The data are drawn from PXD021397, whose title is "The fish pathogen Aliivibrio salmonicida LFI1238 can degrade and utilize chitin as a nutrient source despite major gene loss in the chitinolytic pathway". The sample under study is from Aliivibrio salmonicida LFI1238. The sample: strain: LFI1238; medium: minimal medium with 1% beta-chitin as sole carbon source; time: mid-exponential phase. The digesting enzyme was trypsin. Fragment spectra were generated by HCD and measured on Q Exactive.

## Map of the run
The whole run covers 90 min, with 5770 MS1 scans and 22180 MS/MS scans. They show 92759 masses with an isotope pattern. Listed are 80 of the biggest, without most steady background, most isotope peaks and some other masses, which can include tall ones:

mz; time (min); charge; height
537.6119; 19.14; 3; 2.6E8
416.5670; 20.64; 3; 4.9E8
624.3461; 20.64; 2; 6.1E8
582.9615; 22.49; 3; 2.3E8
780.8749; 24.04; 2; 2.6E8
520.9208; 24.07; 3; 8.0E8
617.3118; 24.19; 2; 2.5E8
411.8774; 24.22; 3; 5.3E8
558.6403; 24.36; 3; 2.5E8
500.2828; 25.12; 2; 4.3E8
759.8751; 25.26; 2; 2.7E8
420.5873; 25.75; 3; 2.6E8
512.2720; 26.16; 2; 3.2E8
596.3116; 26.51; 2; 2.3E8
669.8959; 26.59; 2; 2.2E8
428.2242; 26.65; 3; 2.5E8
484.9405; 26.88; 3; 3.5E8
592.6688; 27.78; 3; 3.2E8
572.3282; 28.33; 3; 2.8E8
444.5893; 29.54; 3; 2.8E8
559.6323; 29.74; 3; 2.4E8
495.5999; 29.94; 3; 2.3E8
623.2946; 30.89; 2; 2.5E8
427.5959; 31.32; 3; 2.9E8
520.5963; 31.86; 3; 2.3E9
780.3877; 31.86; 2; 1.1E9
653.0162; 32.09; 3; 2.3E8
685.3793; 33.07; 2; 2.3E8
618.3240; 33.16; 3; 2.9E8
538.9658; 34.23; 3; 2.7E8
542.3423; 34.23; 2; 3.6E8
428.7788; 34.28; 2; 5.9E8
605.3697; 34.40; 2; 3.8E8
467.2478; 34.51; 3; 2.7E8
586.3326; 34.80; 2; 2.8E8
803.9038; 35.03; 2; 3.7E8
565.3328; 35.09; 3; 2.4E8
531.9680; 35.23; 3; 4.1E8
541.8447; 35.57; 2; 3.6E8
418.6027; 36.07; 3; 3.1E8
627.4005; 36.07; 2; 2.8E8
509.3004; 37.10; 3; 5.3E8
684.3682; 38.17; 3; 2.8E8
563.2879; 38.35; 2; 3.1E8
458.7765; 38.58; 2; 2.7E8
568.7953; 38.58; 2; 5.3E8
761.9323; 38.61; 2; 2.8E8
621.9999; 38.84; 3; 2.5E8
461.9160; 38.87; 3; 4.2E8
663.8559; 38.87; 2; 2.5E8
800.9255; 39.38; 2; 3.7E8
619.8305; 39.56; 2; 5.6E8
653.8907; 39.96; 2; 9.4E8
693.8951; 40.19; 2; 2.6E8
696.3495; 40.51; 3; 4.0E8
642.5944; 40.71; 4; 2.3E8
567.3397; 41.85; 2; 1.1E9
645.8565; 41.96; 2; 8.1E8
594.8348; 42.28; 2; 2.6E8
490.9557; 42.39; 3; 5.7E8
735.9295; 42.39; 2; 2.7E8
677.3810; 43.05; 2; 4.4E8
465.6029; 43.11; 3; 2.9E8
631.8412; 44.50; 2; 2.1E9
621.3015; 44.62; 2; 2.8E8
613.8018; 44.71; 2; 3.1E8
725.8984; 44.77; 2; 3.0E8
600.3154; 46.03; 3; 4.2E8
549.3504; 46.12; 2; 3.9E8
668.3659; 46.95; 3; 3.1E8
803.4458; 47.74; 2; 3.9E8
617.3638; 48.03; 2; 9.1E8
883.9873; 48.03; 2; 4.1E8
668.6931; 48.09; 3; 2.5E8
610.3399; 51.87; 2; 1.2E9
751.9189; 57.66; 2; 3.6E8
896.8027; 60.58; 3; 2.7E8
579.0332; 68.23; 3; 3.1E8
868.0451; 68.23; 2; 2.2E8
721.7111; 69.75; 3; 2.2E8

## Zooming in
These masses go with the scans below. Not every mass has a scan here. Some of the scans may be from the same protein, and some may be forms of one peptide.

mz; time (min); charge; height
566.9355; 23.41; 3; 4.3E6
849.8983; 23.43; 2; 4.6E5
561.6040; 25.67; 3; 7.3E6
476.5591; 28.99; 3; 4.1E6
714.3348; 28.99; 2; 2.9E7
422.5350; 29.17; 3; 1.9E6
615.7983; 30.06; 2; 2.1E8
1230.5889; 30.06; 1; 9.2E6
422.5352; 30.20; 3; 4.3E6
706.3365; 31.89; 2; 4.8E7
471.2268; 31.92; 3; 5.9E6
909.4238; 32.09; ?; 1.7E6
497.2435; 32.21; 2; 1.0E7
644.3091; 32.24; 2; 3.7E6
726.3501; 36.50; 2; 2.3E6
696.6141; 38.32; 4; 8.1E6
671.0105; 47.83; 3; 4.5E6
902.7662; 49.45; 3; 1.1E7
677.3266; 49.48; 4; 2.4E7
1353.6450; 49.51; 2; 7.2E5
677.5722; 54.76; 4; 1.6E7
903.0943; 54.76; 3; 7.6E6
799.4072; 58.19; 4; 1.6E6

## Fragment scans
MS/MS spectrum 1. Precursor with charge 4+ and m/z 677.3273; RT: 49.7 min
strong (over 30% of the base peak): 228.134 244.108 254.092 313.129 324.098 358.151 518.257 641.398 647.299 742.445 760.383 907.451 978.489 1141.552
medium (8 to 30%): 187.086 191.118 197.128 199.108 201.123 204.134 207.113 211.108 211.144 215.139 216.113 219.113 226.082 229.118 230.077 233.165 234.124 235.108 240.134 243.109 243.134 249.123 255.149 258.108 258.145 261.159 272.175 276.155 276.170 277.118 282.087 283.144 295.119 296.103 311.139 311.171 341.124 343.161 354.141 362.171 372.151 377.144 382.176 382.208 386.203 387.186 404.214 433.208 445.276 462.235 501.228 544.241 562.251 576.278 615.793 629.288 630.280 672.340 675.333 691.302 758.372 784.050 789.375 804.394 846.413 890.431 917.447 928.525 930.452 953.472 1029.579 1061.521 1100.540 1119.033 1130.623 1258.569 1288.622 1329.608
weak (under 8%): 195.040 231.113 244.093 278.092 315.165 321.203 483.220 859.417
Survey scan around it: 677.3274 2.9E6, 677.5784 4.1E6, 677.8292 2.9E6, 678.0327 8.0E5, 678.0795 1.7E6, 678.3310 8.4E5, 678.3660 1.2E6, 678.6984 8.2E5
Assigned peaks: 647.30 y5; 760.38 y6; 907.45 y7; 978.49 y8; 518.26 y4; 358.15 b3; 1141.55 y9; 341.12 b3-NH3; 629.29 y5-H2O; 258.15 y2-H2O; 387.19 y3-NH3; 343.16 internal IDN; 501.23 y4-NH3; 276.16 y2; 386.20 y3-H2O; 372.15 internal ENQ; 404.21 y3; 1288.62 y10; 382.18 internal FYA; 354.14 internal ENQ-H2O; 462.24 internal FKAD; 890.43 y7-NH3; 377.14 internal DNF; 315.17 internal KAD
Best match: NGWIDNFKADKEFYAFLENQEK (high)

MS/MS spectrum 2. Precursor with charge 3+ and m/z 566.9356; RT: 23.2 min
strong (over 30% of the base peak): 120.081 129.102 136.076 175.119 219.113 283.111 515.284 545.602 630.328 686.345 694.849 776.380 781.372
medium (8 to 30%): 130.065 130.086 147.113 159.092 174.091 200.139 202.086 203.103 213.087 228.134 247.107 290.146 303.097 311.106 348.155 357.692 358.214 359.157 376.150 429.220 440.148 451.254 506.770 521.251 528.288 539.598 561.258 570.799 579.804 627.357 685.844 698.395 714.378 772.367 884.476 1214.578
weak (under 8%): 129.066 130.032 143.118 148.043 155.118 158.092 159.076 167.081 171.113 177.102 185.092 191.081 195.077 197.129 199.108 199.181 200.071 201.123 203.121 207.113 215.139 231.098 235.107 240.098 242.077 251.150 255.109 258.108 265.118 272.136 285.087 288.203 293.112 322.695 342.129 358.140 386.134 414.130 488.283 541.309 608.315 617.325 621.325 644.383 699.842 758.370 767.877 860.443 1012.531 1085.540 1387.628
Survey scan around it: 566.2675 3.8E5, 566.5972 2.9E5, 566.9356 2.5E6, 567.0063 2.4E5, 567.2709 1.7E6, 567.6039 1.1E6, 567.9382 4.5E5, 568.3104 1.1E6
Assigned peaks: 630.33 y10(2+); 175.12 y1; 694.85 y11(2+); 283.11 a2; 136.08 immonium Y; 545.60 p-CH4SO(3+); 776.38 y12(2+); 515.28 y8(2+); 686.35 y11-H2O(2+) M+1; 685.84 y11-H2O(2+); 579.80 y9(2+); 159.09 immonium W; 698.40 y6-NH3; 247.11 b2-CH4SO; 451.25 y7(2+); 528.29 y4-NH3; 376.15 b3-CH4SO; 627.36 y5-NH3; 311.11 b2; 440.15 b3; 506.77 y8-NH3(2+); 290.15 y2; 358.21 y6(2+); 884.48 y7-NH3; 570.80 y9-H2O(2+); 213.09 internal ET-H2O; 561.26 p-NH3(3+); 429.22 y3-NH3; 203.10 internal ET-CO; 359.16 internal TEQ; 231.10 internal ET; 258.11 internal EQ; 240.10 internal EQ-H2O; 322.70 y5(2+); 621.33 y10-H2O(2+); 171.11 internal AV; 644.38 y5; 158.09 y1-NH3; 143.12 internal AV-CO; 293.11 internal YE; 265.12 internal YE-CO; 1012.53 y8-NH3; 272.14 y2-H2O
Best match: M[Oxidation]YETEQWAVVRDR (high)

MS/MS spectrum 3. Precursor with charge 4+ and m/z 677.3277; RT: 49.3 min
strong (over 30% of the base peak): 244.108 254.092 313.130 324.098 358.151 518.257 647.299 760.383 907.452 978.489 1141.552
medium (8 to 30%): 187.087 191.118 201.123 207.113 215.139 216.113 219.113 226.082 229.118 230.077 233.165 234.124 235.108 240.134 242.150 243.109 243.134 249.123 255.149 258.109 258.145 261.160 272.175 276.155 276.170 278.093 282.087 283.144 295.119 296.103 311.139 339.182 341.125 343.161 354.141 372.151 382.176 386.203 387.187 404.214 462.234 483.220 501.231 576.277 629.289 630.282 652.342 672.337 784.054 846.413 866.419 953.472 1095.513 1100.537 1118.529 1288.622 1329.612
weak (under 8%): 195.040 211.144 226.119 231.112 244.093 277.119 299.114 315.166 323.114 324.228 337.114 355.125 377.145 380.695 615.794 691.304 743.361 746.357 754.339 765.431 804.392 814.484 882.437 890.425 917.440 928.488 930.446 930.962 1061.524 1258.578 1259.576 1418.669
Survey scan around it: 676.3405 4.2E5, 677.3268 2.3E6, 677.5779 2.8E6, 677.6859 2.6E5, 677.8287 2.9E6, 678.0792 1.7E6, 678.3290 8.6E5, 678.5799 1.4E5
The same precursor as scan 1 and at about the same time. The peaks in common include scan 1's y3, y4, y5, y6, y7, y8, y9 and y10.
Assigned peaks: 647.30 y5; 760.38 y6; 907.45 y7; 978.49 y8; 518.26 y4; 358.15 b3; 244.11 internal GW; 1141.55 y9; 283.14 internal FY-CO; 341.13 b3-NH3; 629.29 y5-H2O; 387.19 y3-NH3; 258.15 y2-H2O; 230.08 internal DN; 233.17 internal FL-CO; 216.11 internal GW-CO; 276.16 y2; 243.11 internal NQ; 229.12 internal ID; 201.12 internal ID-CO; 226.08 internal EN-H2O; 501.23 y4-NH3; 1288.62 y10; 372.15 internal ENQ; 343.16 internal IDN; 207.11 internal YA-CO; 215.14 internal LE-CO; 243.13 internal LE; 386.20 y3-H2O; 354.14 internal ENQ-H2O; 311.14 internal FY; 235.11 internal YA; 191.12 internal AF-CO; 404.21 y3; 382.18 internal FYA; 462.23 internal FKAD; 261.16 internal FL; 249.12 internal EF-CO; 258.11 internal QE; 219.11 internal AF; 866.42 y14(2+); 1118.53 y18(2+); 276.17 internal FK; 315.17 internal KAD; 377.15 internal DNF; 890.43 y7-NH3; 277.12 internal EF; 244.09 internal EN; 743.36 y6-NH3; 380.70 y6(2+); 1418.67 b12
Best match: NGWIDNFKADKEFYAFLENQEK (high)

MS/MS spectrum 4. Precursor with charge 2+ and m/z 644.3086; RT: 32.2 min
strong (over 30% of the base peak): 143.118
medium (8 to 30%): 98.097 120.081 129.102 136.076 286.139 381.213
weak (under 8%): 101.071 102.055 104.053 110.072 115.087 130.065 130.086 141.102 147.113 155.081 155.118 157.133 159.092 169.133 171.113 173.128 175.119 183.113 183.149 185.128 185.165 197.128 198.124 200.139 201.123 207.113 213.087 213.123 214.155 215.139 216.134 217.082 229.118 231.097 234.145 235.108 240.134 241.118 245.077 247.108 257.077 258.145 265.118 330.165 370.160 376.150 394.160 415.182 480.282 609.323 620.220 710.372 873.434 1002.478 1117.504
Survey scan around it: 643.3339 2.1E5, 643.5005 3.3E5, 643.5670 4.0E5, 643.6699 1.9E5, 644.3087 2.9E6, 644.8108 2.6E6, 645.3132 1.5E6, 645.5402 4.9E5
Assigned peaks: 143.12 a1; 129.10 y1-H2O; 286.14 b2; 120.08 immonium F; 381.21 y3; 136.08 immonium Y; 234.15 y2; 147.11 y1; 258.15 a2; 415.18 b3; 102.06 immonium E; 710.37 y6; 130.09 y1-NH3; 480.28 y4; 873.43 y7; 1002.48 y8; 231.10 internal TE; 1117.50 y9; 330.17 internal TEV; 201.12 internal EV-CO; 376.15 internal EYT-H2O; 609.32 y5; 245.08 internal DE; 216.13 y2-H2O; 207.11 internal FS-CO; 265.12 internal YT; 247.11 internal YT-H2O; 229.12 internal EV; 394.16 internal EYT; 171.11 b1; 213.09 internal TE-H2O; 217.08 internal DE-CO; 235.11 internal FS
Best match: [Carbamidomethyl]-IDEYTEVFSK (fairly high)

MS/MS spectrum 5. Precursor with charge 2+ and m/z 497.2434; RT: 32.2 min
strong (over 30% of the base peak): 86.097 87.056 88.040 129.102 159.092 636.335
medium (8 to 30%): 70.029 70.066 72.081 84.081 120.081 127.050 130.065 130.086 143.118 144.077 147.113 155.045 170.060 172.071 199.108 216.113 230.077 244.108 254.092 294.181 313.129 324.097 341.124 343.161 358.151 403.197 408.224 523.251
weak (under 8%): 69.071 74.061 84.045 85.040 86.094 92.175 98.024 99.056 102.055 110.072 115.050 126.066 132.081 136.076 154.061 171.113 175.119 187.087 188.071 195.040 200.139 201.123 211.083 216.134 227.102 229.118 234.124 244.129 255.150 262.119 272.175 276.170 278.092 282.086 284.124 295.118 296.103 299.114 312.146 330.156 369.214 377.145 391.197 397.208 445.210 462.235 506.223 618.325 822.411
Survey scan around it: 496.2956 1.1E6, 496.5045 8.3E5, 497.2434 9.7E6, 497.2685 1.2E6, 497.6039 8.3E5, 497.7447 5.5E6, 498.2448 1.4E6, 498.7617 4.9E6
Assigned peaks: 159.09 immonium W; 86.10 immonium L/I; 129.10 y1-H2O; 88.04 immonium D; 87.06 a1; 636.34 y5; 523.25 y4; 144.08 a2; 172.07 b2; 84.08 immonium K-NH3; 120.08 immonium F; 147.11 y1; 358.15 b3; 408.22 y3; 294.18 y2; 403.20 y6-NH3(2+); 130.09 y1-NH3; 343.16 internal IDN; 244.11 internal GW; 230.08 internal DN; 216.11 internal GW-CO; 341.12 b3-NH3; 155.05 b2-NH3; 234.12 internal NF-CO; 506.22 y4-NH3; 391.20 y3-NH3; 154.06 b2-H2O; 276.17 y2-H2O; 262.12 internal NF; 822.41 y6; 229.12 internal ID; 377.15 internal DNF; 330.16 a3; 618.33 y5-H2O; 201.12 internal ID-CO
Best match: NGWIDNFK (high)

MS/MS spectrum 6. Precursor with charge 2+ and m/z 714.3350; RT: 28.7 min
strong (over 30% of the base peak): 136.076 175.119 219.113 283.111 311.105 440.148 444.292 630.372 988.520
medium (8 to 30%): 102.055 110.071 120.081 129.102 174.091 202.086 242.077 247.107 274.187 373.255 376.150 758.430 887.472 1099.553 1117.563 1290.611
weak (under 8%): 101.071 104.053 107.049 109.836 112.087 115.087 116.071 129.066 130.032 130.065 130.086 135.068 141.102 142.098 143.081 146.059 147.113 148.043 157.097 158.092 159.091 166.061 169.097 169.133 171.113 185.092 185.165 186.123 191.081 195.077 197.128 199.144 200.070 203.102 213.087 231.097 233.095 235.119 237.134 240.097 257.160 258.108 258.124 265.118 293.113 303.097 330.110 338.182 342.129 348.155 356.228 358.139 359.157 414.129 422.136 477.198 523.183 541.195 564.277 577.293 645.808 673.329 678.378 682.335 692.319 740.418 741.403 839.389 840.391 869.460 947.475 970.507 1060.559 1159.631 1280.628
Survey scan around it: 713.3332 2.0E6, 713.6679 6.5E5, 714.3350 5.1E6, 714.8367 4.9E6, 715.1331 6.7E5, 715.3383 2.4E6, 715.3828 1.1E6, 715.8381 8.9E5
Against scan 2, this peptide measures about 271.13 Da lighter. Shared peaks include scan 2's b2, b3 and y1. Moved by the same mass: that scan's y5 to 373.26 (y3 here).
Assigned peaks: 283.11 a2; 988.52 y8; 175.12 y1; 311.11 b2; 444.29 y4; 136.08 immonium Y; 440.15 b3; 630.37 y5; 1117.56 y9; 758.43 y6; 274.19 y2; 247.11 b2-CH4SO; 376.15 b3-CH4SO; 887.47 y7; 373.26 y3; 1099.55 y9-H2O; 102.06 immonium E; 101.07 immonium Q; 257.16 y2-NH3; 231.10 internal ET; 213.09 internal ET-H2O; 741.40 y6-NH3; 159.09 immonium W; 1280.63 y10; 158.09 y1-NH3; 523.18 b4-H2O; 682.34 p-CH4SO(2+); 359.16 internal TEQ; 422.14 b3-H2O; 477.20 b4-CH4SO; 104.05 immonium M; 869.46 y7-H2O; 293.11 internal YE; 541.20 b4; 171.11 internal AV; 240.10 internal EQ-H2O; 203.10 internal ET-CO; 970.51 y8-H2O; 258.12 internal WA; 258.11 internal EQ; 356.23 y3-NH3; 199.14 internal VV; 265.12 internal YE-CO; 112.09 immonium R-NH3
Best match: M[Oxidation]YETEQWAVVR (high)

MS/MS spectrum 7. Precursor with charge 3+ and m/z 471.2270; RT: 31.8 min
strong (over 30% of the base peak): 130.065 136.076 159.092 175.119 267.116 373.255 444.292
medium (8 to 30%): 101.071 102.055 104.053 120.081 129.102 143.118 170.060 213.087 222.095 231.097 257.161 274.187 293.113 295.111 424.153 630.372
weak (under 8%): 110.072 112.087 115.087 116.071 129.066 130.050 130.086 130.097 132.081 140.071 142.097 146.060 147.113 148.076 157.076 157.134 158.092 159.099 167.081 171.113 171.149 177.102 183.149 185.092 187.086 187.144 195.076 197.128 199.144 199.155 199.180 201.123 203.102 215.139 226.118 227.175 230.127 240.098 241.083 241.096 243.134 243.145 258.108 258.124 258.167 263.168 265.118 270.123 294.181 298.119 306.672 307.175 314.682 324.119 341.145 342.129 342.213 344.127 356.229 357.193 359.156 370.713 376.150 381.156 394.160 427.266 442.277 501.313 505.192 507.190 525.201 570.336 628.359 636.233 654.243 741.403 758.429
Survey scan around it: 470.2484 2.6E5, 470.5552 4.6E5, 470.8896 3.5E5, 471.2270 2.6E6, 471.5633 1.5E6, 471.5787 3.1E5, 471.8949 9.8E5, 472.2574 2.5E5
Against scan 6, the neutral mass is about 16.00 Da lighter. Recurring here: scan 6's y1, y2, y3, y4, y5 and y6. Shifted by that mass: that scan's b2 to 295.11, b3 to 424.15, b4 to 525.20.
Assigned peaks: 159.09 immonium W; 444.29 y4; 267.12 a2; 175.12 y1; 373.26 y3; 136.08 immonium Y; 104.05 immonium M; 630.37 y5; 274.19 y2; 295.11 b2; 102.06 immonium E; 101.07 immonium Q; 257.16 y2-NH3; 213.09 internal ET-H2O; 143.12 internal AV-CO; 231.10 internal ET; 293.11 internal YE; 424.15 b3; 171.11 internal AV; 376.15 internal YET-H2O; 158.09 y1-NH3; 240.10 internal EQ-H2O; 265.12 internal YE-CO; 507.19 b4-H2O; 307.18 y5-NH3(2+); 258.11 internal EQ; 203.10 internal ET-CO; 171.15 internal VV-CO; 359.16 internal TEQ; 258.12 internal WA; 394.16 internal YET; 525.20 b4; 199.14 internal VV; 112.09 immonium R-NH3; 741.40 y6-NH3; 758.43 y6; 356.23 y3-NH3; 636.23 b5-H2O; 341.15 internal TEQ-H2O; 654.24 b5; 427.27 y4-NH3; 230.13 internal WA-CO; 357.19 internal WAV
Best match: MYETEQWAVVR (high)

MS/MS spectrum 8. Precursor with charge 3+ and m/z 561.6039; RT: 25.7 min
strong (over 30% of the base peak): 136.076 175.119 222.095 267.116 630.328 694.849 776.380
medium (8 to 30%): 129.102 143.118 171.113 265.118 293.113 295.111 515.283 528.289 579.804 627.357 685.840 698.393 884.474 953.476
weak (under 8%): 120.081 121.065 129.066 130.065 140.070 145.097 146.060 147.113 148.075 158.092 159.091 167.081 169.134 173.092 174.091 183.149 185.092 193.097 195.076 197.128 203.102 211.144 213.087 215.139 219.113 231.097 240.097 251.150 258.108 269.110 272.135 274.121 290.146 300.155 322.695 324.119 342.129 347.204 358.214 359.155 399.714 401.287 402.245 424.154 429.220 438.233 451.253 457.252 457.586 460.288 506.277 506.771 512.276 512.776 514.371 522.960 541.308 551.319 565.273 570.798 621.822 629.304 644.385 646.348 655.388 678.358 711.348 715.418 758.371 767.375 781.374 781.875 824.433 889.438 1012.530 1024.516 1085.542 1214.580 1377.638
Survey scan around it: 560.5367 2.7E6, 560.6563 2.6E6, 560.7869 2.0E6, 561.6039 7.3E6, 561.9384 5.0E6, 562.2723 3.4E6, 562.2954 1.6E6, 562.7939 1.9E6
Relative to scan 2, the neutral mass is about 16.00 Da lighter. Recurring here: scan 2's y5(2+), y6(2+), y7(2+), y8(2+), y9(2+), y10(2+), y11(2+) and y12(2+). Shifted by that mass: scan 2's b2 to 295.11, b3 to 424.15.
Assigned peaks: 267.12 a2; 694.85 y11(2+); 776.38 y12(2+); 175.12 y1; 630.33 y10(2+); 136.08 immonium Y; 685.84 y11-H2O(2+); 515.28 y8(2+); 295.11 b2; 698.39 y6-NH3; 579.80 y9(2+); 528.29 y4-NH3; 884.47 y7-NH3; 265.12 internal YE-CO; 171.11 internal AV; 143.12 internal AV-CO; 627.36 y5-NH3; 293.11 internal YE; 213.09 internal ET-H2O; 451.25 y7(2+); 506.77 y8-NH3(2+); 231.10 internal ET; 203.10 internal ET-CO; 290.15 y2; 359.16 internal TEQ; 429.22 y3-NH3; 258.11 internal EQ; 644.39 y5; 240.10 internal EQ-H2O; 358.21 y6(2+); 767.38 y12-H2O(2+); 570.80 y9-H2O(2+); 159.09 immonium W; 715.42 y6; 158.09 y1-NH3; 322.70 y5(2+); 1012.53 y8-NH3; 272.14 y2-H2O; 506.28 y8-H2O(2+); 424.15 b3
Best match: MYETEQWAVVRDR (high)

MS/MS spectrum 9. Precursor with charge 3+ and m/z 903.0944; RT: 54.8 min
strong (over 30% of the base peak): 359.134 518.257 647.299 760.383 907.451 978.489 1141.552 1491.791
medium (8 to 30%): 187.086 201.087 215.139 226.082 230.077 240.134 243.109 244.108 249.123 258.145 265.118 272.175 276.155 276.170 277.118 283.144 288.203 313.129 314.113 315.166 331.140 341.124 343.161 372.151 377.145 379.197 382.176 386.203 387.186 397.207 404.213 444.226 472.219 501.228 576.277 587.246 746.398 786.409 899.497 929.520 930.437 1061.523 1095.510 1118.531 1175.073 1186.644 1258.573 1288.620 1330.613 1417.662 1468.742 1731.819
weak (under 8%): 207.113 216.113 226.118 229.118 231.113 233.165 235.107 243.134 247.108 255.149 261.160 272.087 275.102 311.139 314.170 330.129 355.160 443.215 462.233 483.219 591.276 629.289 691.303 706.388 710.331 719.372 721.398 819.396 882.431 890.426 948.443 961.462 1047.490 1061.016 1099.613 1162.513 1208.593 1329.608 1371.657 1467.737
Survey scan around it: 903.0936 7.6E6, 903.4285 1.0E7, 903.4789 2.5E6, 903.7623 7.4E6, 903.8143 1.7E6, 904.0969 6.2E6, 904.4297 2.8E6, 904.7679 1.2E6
Against scan 3, this peptide measures about 0.98 Da heavier. The peaks in common include that scan's y4, y5, y6, y7, y8, y9, y10 and y18(2+). Shifted by that mass: that scan's b3 to 359.13.
Assigned peaks: 359.13 b3; 907.45 y7; 978.49 y8; 760.38 y6; 518.26 y4; 1141.55 y9; 647.30 y5; 341.12 b3-H2O; 331.14 a3; 1288.62 y10; 244.11 internal GW; 230.08 internal DN; 387.19 y3-NH3; 258.15 y2-H2O; 444.23 a4; 472.22 b4; 283.14 internal FY-CO; 501.23 y4-NH3; 1118.53 y18(2+); 243.11 internal NQ; 1417.66 y11; 1061.52 y17(2+) M+1; 386.20 y3-H2O; 276.16 y2; 315.17 internal KAD; 404.21 y3; 249.12 internal EF-CO; 372.15 internal ENQ; 343.16 internal IDN; 1095.51 b18(2+); 277.12 internal EF; 1175.07 y19(2+); 276.17 internal FK; 1731.82 y14; 587.25 b5; 377.15 internal DNF; 382.18 internal FYA; 215.14 internal LE-CO; 629.29 y5-H2O; 961.46 y8-NH3; 233.17 internal FL-CO; 311.14 internal FY; 890.43 y7-NH3; 462.23 internal FKAD; 1162.51 b10; 243.13 internal LE; 1061.02 y17(2+); 229.12 internal ID; 261.16 internal FL; 207.11 internal YA-CO; 216.11 internal GW-CO; 235.11 internal YA; 710.33 b12(2+); 1047.49 b9
Best match: N[Deamidated]GWIDNFKADKEFYAFLENQEK (high)

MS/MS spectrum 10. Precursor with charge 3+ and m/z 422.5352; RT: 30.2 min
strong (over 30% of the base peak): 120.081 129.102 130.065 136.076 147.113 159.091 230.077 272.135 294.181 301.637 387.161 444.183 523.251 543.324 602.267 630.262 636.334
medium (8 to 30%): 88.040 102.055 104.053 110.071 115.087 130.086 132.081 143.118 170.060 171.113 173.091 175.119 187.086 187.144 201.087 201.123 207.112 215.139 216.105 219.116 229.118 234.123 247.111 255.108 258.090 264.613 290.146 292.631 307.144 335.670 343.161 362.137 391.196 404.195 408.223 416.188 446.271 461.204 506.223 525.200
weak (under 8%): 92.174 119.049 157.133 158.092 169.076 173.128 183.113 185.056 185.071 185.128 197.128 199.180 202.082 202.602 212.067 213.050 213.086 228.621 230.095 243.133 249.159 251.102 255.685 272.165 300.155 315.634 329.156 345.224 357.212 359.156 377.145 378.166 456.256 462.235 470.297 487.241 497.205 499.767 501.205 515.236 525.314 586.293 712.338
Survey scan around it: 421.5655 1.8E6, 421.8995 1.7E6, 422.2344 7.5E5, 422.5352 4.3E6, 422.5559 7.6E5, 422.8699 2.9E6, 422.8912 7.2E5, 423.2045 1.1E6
Against scan 5, this peptide measures about 272.11 Da heavier. Shared peaks include scan 5's y1, y2, y3, y4 and y5. Moved by the same mass: that scan's b2 to 444.18 (b4 here), b3 to 630.26 (b5 here).
Assigned peaks: 120.08 immonium F; 523.25 y4; 159.09 immonium W; 129.10 y1-H2O; 630.26 b5; 147.11 y1; 444.18 b4; 272.14 b2; 294.18 y2; 636.33 y5; 602.27 a5; 387.16 b3; 130.09 y1-NH3; 408.22 y3; 255.11 b2-NH3; 88.04 a1; 416.19 a4; 391.20 y3-NH3; 506.22 y4-NH3; 343.16 internal IDN; 329.16 internal RN[Deamidated]G; 315.63 b5(2+); 377.15 internal DNF; 515.24 internal RN[Deamidated]GW
Best match: DRN[Deamidated]GWIDNFK (high)

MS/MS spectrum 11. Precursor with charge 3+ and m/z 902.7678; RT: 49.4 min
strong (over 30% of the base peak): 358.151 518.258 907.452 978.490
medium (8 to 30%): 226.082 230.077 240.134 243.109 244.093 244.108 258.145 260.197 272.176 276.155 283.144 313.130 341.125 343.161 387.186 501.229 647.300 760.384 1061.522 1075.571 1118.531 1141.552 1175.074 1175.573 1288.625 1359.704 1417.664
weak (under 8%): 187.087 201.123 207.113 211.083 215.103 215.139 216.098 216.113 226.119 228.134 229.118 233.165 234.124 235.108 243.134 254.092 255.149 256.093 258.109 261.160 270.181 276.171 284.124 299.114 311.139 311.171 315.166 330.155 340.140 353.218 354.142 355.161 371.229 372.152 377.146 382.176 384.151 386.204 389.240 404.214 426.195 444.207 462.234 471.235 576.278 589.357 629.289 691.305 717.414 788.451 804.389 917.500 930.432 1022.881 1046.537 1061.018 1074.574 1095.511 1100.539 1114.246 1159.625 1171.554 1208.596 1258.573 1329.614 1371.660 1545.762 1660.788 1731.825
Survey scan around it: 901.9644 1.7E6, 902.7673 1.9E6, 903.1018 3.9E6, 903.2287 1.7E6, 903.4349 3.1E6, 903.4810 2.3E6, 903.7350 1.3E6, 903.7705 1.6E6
Same neutral mass as scan 3, in a different charge state and at about the same time. The peaks in common include scan 3's y4, y5, y6, y7, y8, y9, y10 and y18(2+).
Assigned peaks: 358.15 b3; 978.49 y8; 907.45 y7; 518.26 y4; 760.38 y6; 647.30 y5; 1141.55 y9; 341.13 b3-NH3; 1288.63 y10; 1175.57 y19(2+) M+1; 244.11 internal GW; 258.15 y2-H2O; 387.19 y3-NH3; 230.08 internal DN; 244.09 internal EN; 283.14 internal FY-CO; 1175.07 y19(2+); 1061.52 y17(2+) M+1; 1118.53 y18(2+); 343.16 internal IDN; 226.08 internal EN-H2O; 276.16 y2; 243.11 internal NQ; 1417.66 y11; 501.23 y4-NH3; 330.16 a3; 386.20 y3-H2O; 372.15 internal ENQ; 382.18 internal FYA; 404.21 y3; 243.13 internal LE; 629.29 y5-H2O; 1731.83 y14; 462.23 internal FKAD; 377.15 internal DNF; 229.12 internal ID; 216.11 internal GW-CO; 201.12 internal ID-CO; 276.17 internal FK; 315.17 internal KAD; 340.14 b3-H2O; 233.17 internal FL-CO; 258.11 internal QE; 471.24 b4; 1061.02 y17(2+); 311.14 internal FY; 444.21 internal ADKE; 1545.76 y12; 215.14 internal LE-CO; 1660.79 y13; 354.14 internal ENQ-H2O; 235.11 internal YA; 261.16 internal FL; 216.10 internal EN-CO; 207.11 internal YA-CO
Best match: NGWIDNFKADKEFYAFLENQEK (high)

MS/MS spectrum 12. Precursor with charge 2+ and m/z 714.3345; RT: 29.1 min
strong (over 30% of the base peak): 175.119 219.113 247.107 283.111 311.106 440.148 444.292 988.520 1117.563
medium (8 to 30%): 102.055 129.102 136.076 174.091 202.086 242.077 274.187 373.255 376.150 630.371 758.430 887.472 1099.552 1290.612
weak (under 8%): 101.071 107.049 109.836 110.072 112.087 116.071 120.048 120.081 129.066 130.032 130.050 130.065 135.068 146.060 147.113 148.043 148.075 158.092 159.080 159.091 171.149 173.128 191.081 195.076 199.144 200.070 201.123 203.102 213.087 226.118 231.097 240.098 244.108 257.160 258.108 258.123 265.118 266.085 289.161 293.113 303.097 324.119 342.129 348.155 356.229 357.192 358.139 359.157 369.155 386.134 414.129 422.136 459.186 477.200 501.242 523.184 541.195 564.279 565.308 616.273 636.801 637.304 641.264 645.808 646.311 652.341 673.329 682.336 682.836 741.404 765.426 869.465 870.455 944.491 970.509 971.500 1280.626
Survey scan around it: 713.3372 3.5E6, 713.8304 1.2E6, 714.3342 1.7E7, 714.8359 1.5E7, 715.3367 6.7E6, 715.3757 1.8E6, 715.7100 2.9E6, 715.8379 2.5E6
The same precursor as scan 6 and at about the same time. Shared peaks include scan 6's y3, y4, y5, y6, y7, y8, y9 and y10.
Assigned peaks: 283.11 a2; 311.11 b2; 988.52 y8; 175.12 y1; 444.29 y4; 247.11 b2-CH4SO; 1117.56 y9; 440.15 b3; 630.37 y5; 758.43 y6; 274.19 y2; 376.15 b3-CH4SO; 887.47 y7; 136.08 immonium Y; 373.26 y3; 102.06 immonium E; 1099.55 y9-H2O; 257.16 y2-NH3; 1280.63 y10; 213.09 internal ET-H2O; 159.09 immonium W; 101.07 immonium Q; 231.10 internal ET; 741.40 y6-NH3; 422.14 b3-H2O; 682.84 p-CH4SO(2+) M+1; 523.18 b4-H2O; 158.09 y1-NH3; 171.15 internal VV-CO; 682.34 p-CH4SO(2+); 359.16 internal TEQ; 258.11 internal EQ; 203.10 internal ET-CO; 293.11 internal YE; 541.20 b4; 971.50 y8-NH3; 477.20 b4-CH4SO; 240.10 internal EQ-H2O; 970.51 y8-H2O; 258.12 internal WA; 869.47 y7-H2O; 199.14 internal VV; 112.09 immonium R-NH3; 265.12 internal YE-CO; 357.19 internal WAV; 120.05 a1; 356.23 y3-NH3
Best match: M[Oxidation]YETEQWAVVR (high)

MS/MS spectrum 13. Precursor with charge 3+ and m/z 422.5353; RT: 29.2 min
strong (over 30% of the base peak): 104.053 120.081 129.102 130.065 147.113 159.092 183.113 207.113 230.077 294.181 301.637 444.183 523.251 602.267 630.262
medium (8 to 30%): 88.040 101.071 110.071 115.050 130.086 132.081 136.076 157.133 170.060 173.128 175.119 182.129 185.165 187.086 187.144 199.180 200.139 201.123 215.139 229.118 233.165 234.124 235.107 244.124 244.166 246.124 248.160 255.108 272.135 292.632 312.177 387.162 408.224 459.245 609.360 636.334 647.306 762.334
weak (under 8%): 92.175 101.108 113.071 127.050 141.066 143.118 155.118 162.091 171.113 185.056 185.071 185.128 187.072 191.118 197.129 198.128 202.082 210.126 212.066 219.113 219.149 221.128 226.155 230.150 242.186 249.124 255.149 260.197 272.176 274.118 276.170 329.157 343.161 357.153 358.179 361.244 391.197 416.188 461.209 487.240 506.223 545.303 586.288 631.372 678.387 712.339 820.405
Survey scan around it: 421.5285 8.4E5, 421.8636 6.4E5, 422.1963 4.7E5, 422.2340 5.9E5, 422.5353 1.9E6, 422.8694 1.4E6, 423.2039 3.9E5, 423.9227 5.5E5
Same precursor as scan 10. The peaks in common include scan 10's b3, b4, b5, y1, y2, y3, y4 and y5.
Assigned peaks: 120.08 immonium F; 129.10 y1-H2O; 159.09 immonium W; 523.25 y4; 630.26 b5; 147.11 y1; 602.27 a5; 444.18 b4; 294.18 y2; 636.33 y5; 130.09 y1-NH3; 408.22 y3; 88.04 a1; 255.11 b2-NH3; 387.16 b3; 272.14 b2; 416.19 a4; 506.22 y4-NH3; 343.16 internal IDN; 391.20 y3-NH3; 101.11 immonium K; 276.17 y2-H2O; 329.16 internal RN[Deamidated]G
Best match: DRN[Deamidated]GWIDNFK (high)

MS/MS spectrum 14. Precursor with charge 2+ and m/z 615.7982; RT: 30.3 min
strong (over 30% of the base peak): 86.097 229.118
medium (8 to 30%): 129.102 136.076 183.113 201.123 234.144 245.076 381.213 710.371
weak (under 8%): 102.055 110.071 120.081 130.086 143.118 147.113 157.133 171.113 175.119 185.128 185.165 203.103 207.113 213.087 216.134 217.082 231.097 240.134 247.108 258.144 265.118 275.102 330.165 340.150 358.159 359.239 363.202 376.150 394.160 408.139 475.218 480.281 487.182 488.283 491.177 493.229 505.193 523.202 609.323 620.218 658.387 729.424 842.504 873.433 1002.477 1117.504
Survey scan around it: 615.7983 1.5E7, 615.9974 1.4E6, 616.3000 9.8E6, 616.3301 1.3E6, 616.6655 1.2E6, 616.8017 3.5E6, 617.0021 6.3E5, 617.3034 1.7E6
Relative to scan 4, this peptide measures about 57.02 Da lighter. The peaks in common include that scan's y2, y3, y4, y5, y6, y7, y8 and y9. Moved by the same mass: scan 4's b2 to 229.12, b3 to 358.16.
Assigned peaks: 86.10 immonium L/I; 229.12 b2; 201.12 a2; 381.21 y3; 129.10 y1-H2O; 234.14 y2; 136.08 immonium Y; 245.08 internal DE; 710.37 y6; 480.28 y4; 147.11 y1; 102.06 immonium E; 358.16 b3; 330.17 a3; 873.43 y7; 120.08 immonium F; 231.10 internal TE; 265.12 internal YT; 247.11 internal YT-H2O; 130.09 y1-NH3; 1002.48 y8; 376.15 internal EYT-H2O; 1117.50 y9; 609.32 y5; 217.08 internal DE-CO; 394.16 internal EYT; 216.13 y2-H2O; 408.14 internal DEY; 493.23 y8-NH3(2+); 213.09 internal TE-H2O; 340.15 b3-H2O; 203.10 internal TE-CO; 523.20 internal EYTE; 363.20 y3-H2O
Best match: IDEYTEVFSK (high)

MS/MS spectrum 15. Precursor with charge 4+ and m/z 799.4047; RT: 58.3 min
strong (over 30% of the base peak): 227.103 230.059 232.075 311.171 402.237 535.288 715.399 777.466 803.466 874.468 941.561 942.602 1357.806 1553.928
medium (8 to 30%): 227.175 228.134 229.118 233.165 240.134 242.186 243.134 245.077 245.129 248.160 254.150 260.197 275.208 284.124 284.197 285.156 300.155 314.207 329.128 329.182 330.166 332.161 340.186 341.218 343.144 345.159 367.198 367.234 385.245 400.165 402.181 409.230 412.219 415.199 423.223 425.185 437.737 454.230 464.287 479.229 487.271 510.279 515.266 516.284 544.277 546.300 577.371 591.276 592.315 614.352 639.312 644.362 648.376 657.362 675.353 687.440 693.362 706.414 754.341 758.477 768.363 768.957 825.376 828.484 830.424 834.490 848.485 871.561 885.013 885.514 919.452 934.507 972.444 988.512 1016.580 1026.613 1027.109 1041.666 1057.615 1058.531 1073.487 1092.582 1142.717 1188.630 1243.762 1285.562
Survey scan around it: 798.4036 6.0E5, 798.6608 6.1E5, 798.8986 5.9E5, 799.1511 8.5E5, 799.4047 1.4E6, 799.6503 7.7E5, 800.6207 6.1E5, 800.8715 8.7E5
Assigned peaks: 803.47 y7; 402.24 y7(2+); 577.37 y5; 972.44 b8; 825.38 b7; 464.29 y4; 934.51 y8; 260.20 y2; 754.34 b6; 242.19 y2-H2O; 591.28 b5; 706.41 y6; 1073.49 b18(2+)
Best match: ADKEFYAFLENQEKIM[Oxidation]GDLMPELGFLK with an M+2 precursor (fairly high)

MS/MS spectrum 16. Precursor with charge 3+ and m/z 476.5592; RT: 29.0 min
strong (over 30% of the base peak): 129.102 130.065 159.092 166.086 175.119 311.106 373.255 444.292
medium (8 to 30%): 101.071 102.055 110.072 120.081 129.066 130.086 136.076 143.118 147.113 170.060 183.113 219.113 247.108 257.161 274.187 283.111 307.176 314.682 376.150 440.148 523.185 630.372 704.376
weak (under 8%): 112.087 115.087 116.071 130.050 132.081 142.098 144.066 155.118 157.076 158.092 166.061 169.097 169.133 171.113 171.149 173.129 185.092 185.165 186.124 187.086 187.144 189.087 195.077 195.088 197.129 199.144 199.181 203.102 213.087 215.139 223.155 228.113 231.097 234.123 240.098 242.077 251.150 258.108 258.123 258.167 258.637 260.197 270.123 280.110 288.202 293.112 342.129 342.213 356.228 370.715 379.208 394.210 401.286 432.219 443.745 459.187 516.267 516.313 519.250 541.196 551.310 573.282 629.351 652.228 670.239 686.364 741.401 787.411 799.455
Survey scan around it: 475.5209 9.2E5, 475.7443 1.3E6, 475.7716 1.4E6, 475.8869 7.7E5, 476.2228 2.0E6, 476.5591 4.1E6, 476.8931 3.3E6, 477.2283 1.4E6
Same neutral mass as scan 6, at another charge and at about the same time. Recurring here: scan 6's b2, b3, b4, y1, y2, y3, y4 and y5.
Assigned peaks: 159.09 immonium W; 444.29 y4; 175.12 y1; 373.26 y3; 311.11 b2; 283.11 a2; 630.37 y5; 274.19 y2; 102.06 immonium E; 101.07 immonium Q; 440.15 b3; 136.08 immonium Y; 257.16 y2-NH3; 247.11 b2-CH4SO; 523.19 b4-H2O; 376.15 b3-CH4SO; 307.18 y5-NH3(2+); 143.12 internal AV-CO; 171.11 internal AV; 158.09 y1-NH3; 541.20 b4; 213.09 internal ET-H2O; 258.12 internal WA; 171.15 internal VV-CO; 231.10 internal ET; 670.24 b5; 199.14 internal VV; 652.23 b5-H2O; 240.10 internal EQ-H2O; 356.23 y3-NH3; 258.11 internal EQ; 741.40 y6-NH3; 112.09 immonium R-NH3; 203.10 internal ET-CO; 293.11 internal YE
Best match: M[Oxidation]YETEQWAVVR (high)

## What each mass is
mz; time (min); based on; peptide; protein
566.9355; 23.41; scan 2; M[Oxidation]YETEQWAVVRDR; Exported protein (B6EIK7)
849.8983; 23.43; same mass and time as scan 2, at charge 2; M[Oxidation]YETEQWAVVRDR; Exported protein (B6EIK7)
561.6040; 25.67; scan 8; MYETEQWAVVRDR; Exported protein (B6EIK7)
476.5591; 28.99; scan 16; M[Oxidation]YETEQWAVVR; Exported protein (B6EIK7)
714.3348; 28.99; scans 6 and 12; M[Oxidation]YETEQWAVVR; Exported protein (B6EIK7)
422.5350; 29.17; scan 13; DRN[Deamidated]GWIDNFK; Exported protein (B6EIK7)
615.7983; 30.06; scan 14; IDEYTEVFSK; Exported protein (B6EIK7)
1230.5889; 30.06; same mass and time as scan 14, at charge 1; IDEYTEVFSK; Exported protein (B6EIK7)
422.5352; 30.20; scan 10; DRN[Deamidated]GWIDNFK; Exported protein (B6EIK7)
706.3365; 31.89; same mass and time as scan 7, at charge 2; MYETEQWAVVR; Exported protein (B6EIK7)
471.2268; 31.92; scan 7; MYETEQWAVVR; Exported protein (B6EIK7)
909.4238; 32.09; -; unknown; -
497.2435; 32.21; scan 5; NGWIDNFK; Exported protein (B6EIK7)
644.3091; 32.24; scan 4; [Carbamidomethyl]-IDEYTEVFSK; Exported protein (B6EIK7)
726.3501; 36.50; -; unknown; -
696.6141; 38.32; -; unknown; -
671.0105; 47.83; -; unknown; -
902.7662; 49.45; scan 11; NGWIDNFKADKEFYAFLENQEK; Exported protein (B6EIK7)
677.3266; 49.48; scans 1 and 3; NGWIDNFKADKEFYAFLENQEK; Exported protein (B6EIK7)
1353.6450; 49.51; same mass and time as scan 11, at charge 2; NGWIDNFKADKEFYAFLENQEK; Exported protein (B6EIK7)
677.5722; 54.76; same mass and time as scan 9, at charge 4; N[Deamidated]GWIDNFKADKEFYAFLENQEK; Exported protein (B6EIK7)
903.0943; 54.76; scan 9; N[Deamidated]GWIDNFKADKEFYAFLENQEK; Exported protein (B6EIK7)
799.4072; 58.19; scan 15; ADKEFYAFLENQEKIM[Oxidation]GDLMPELGFLK with an M+2 precursor; Exported protein (B6EIK7)

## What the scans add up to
- Scans 1, 2, 3, 4, 5, 6, 7, 8, 9, 10, 11, 12, 13, 14, 15 and 16: 7 peptides of Exported protein (VSAL_I2192, B6EIK7). These scans cover residues 271-328 of its 328 residues.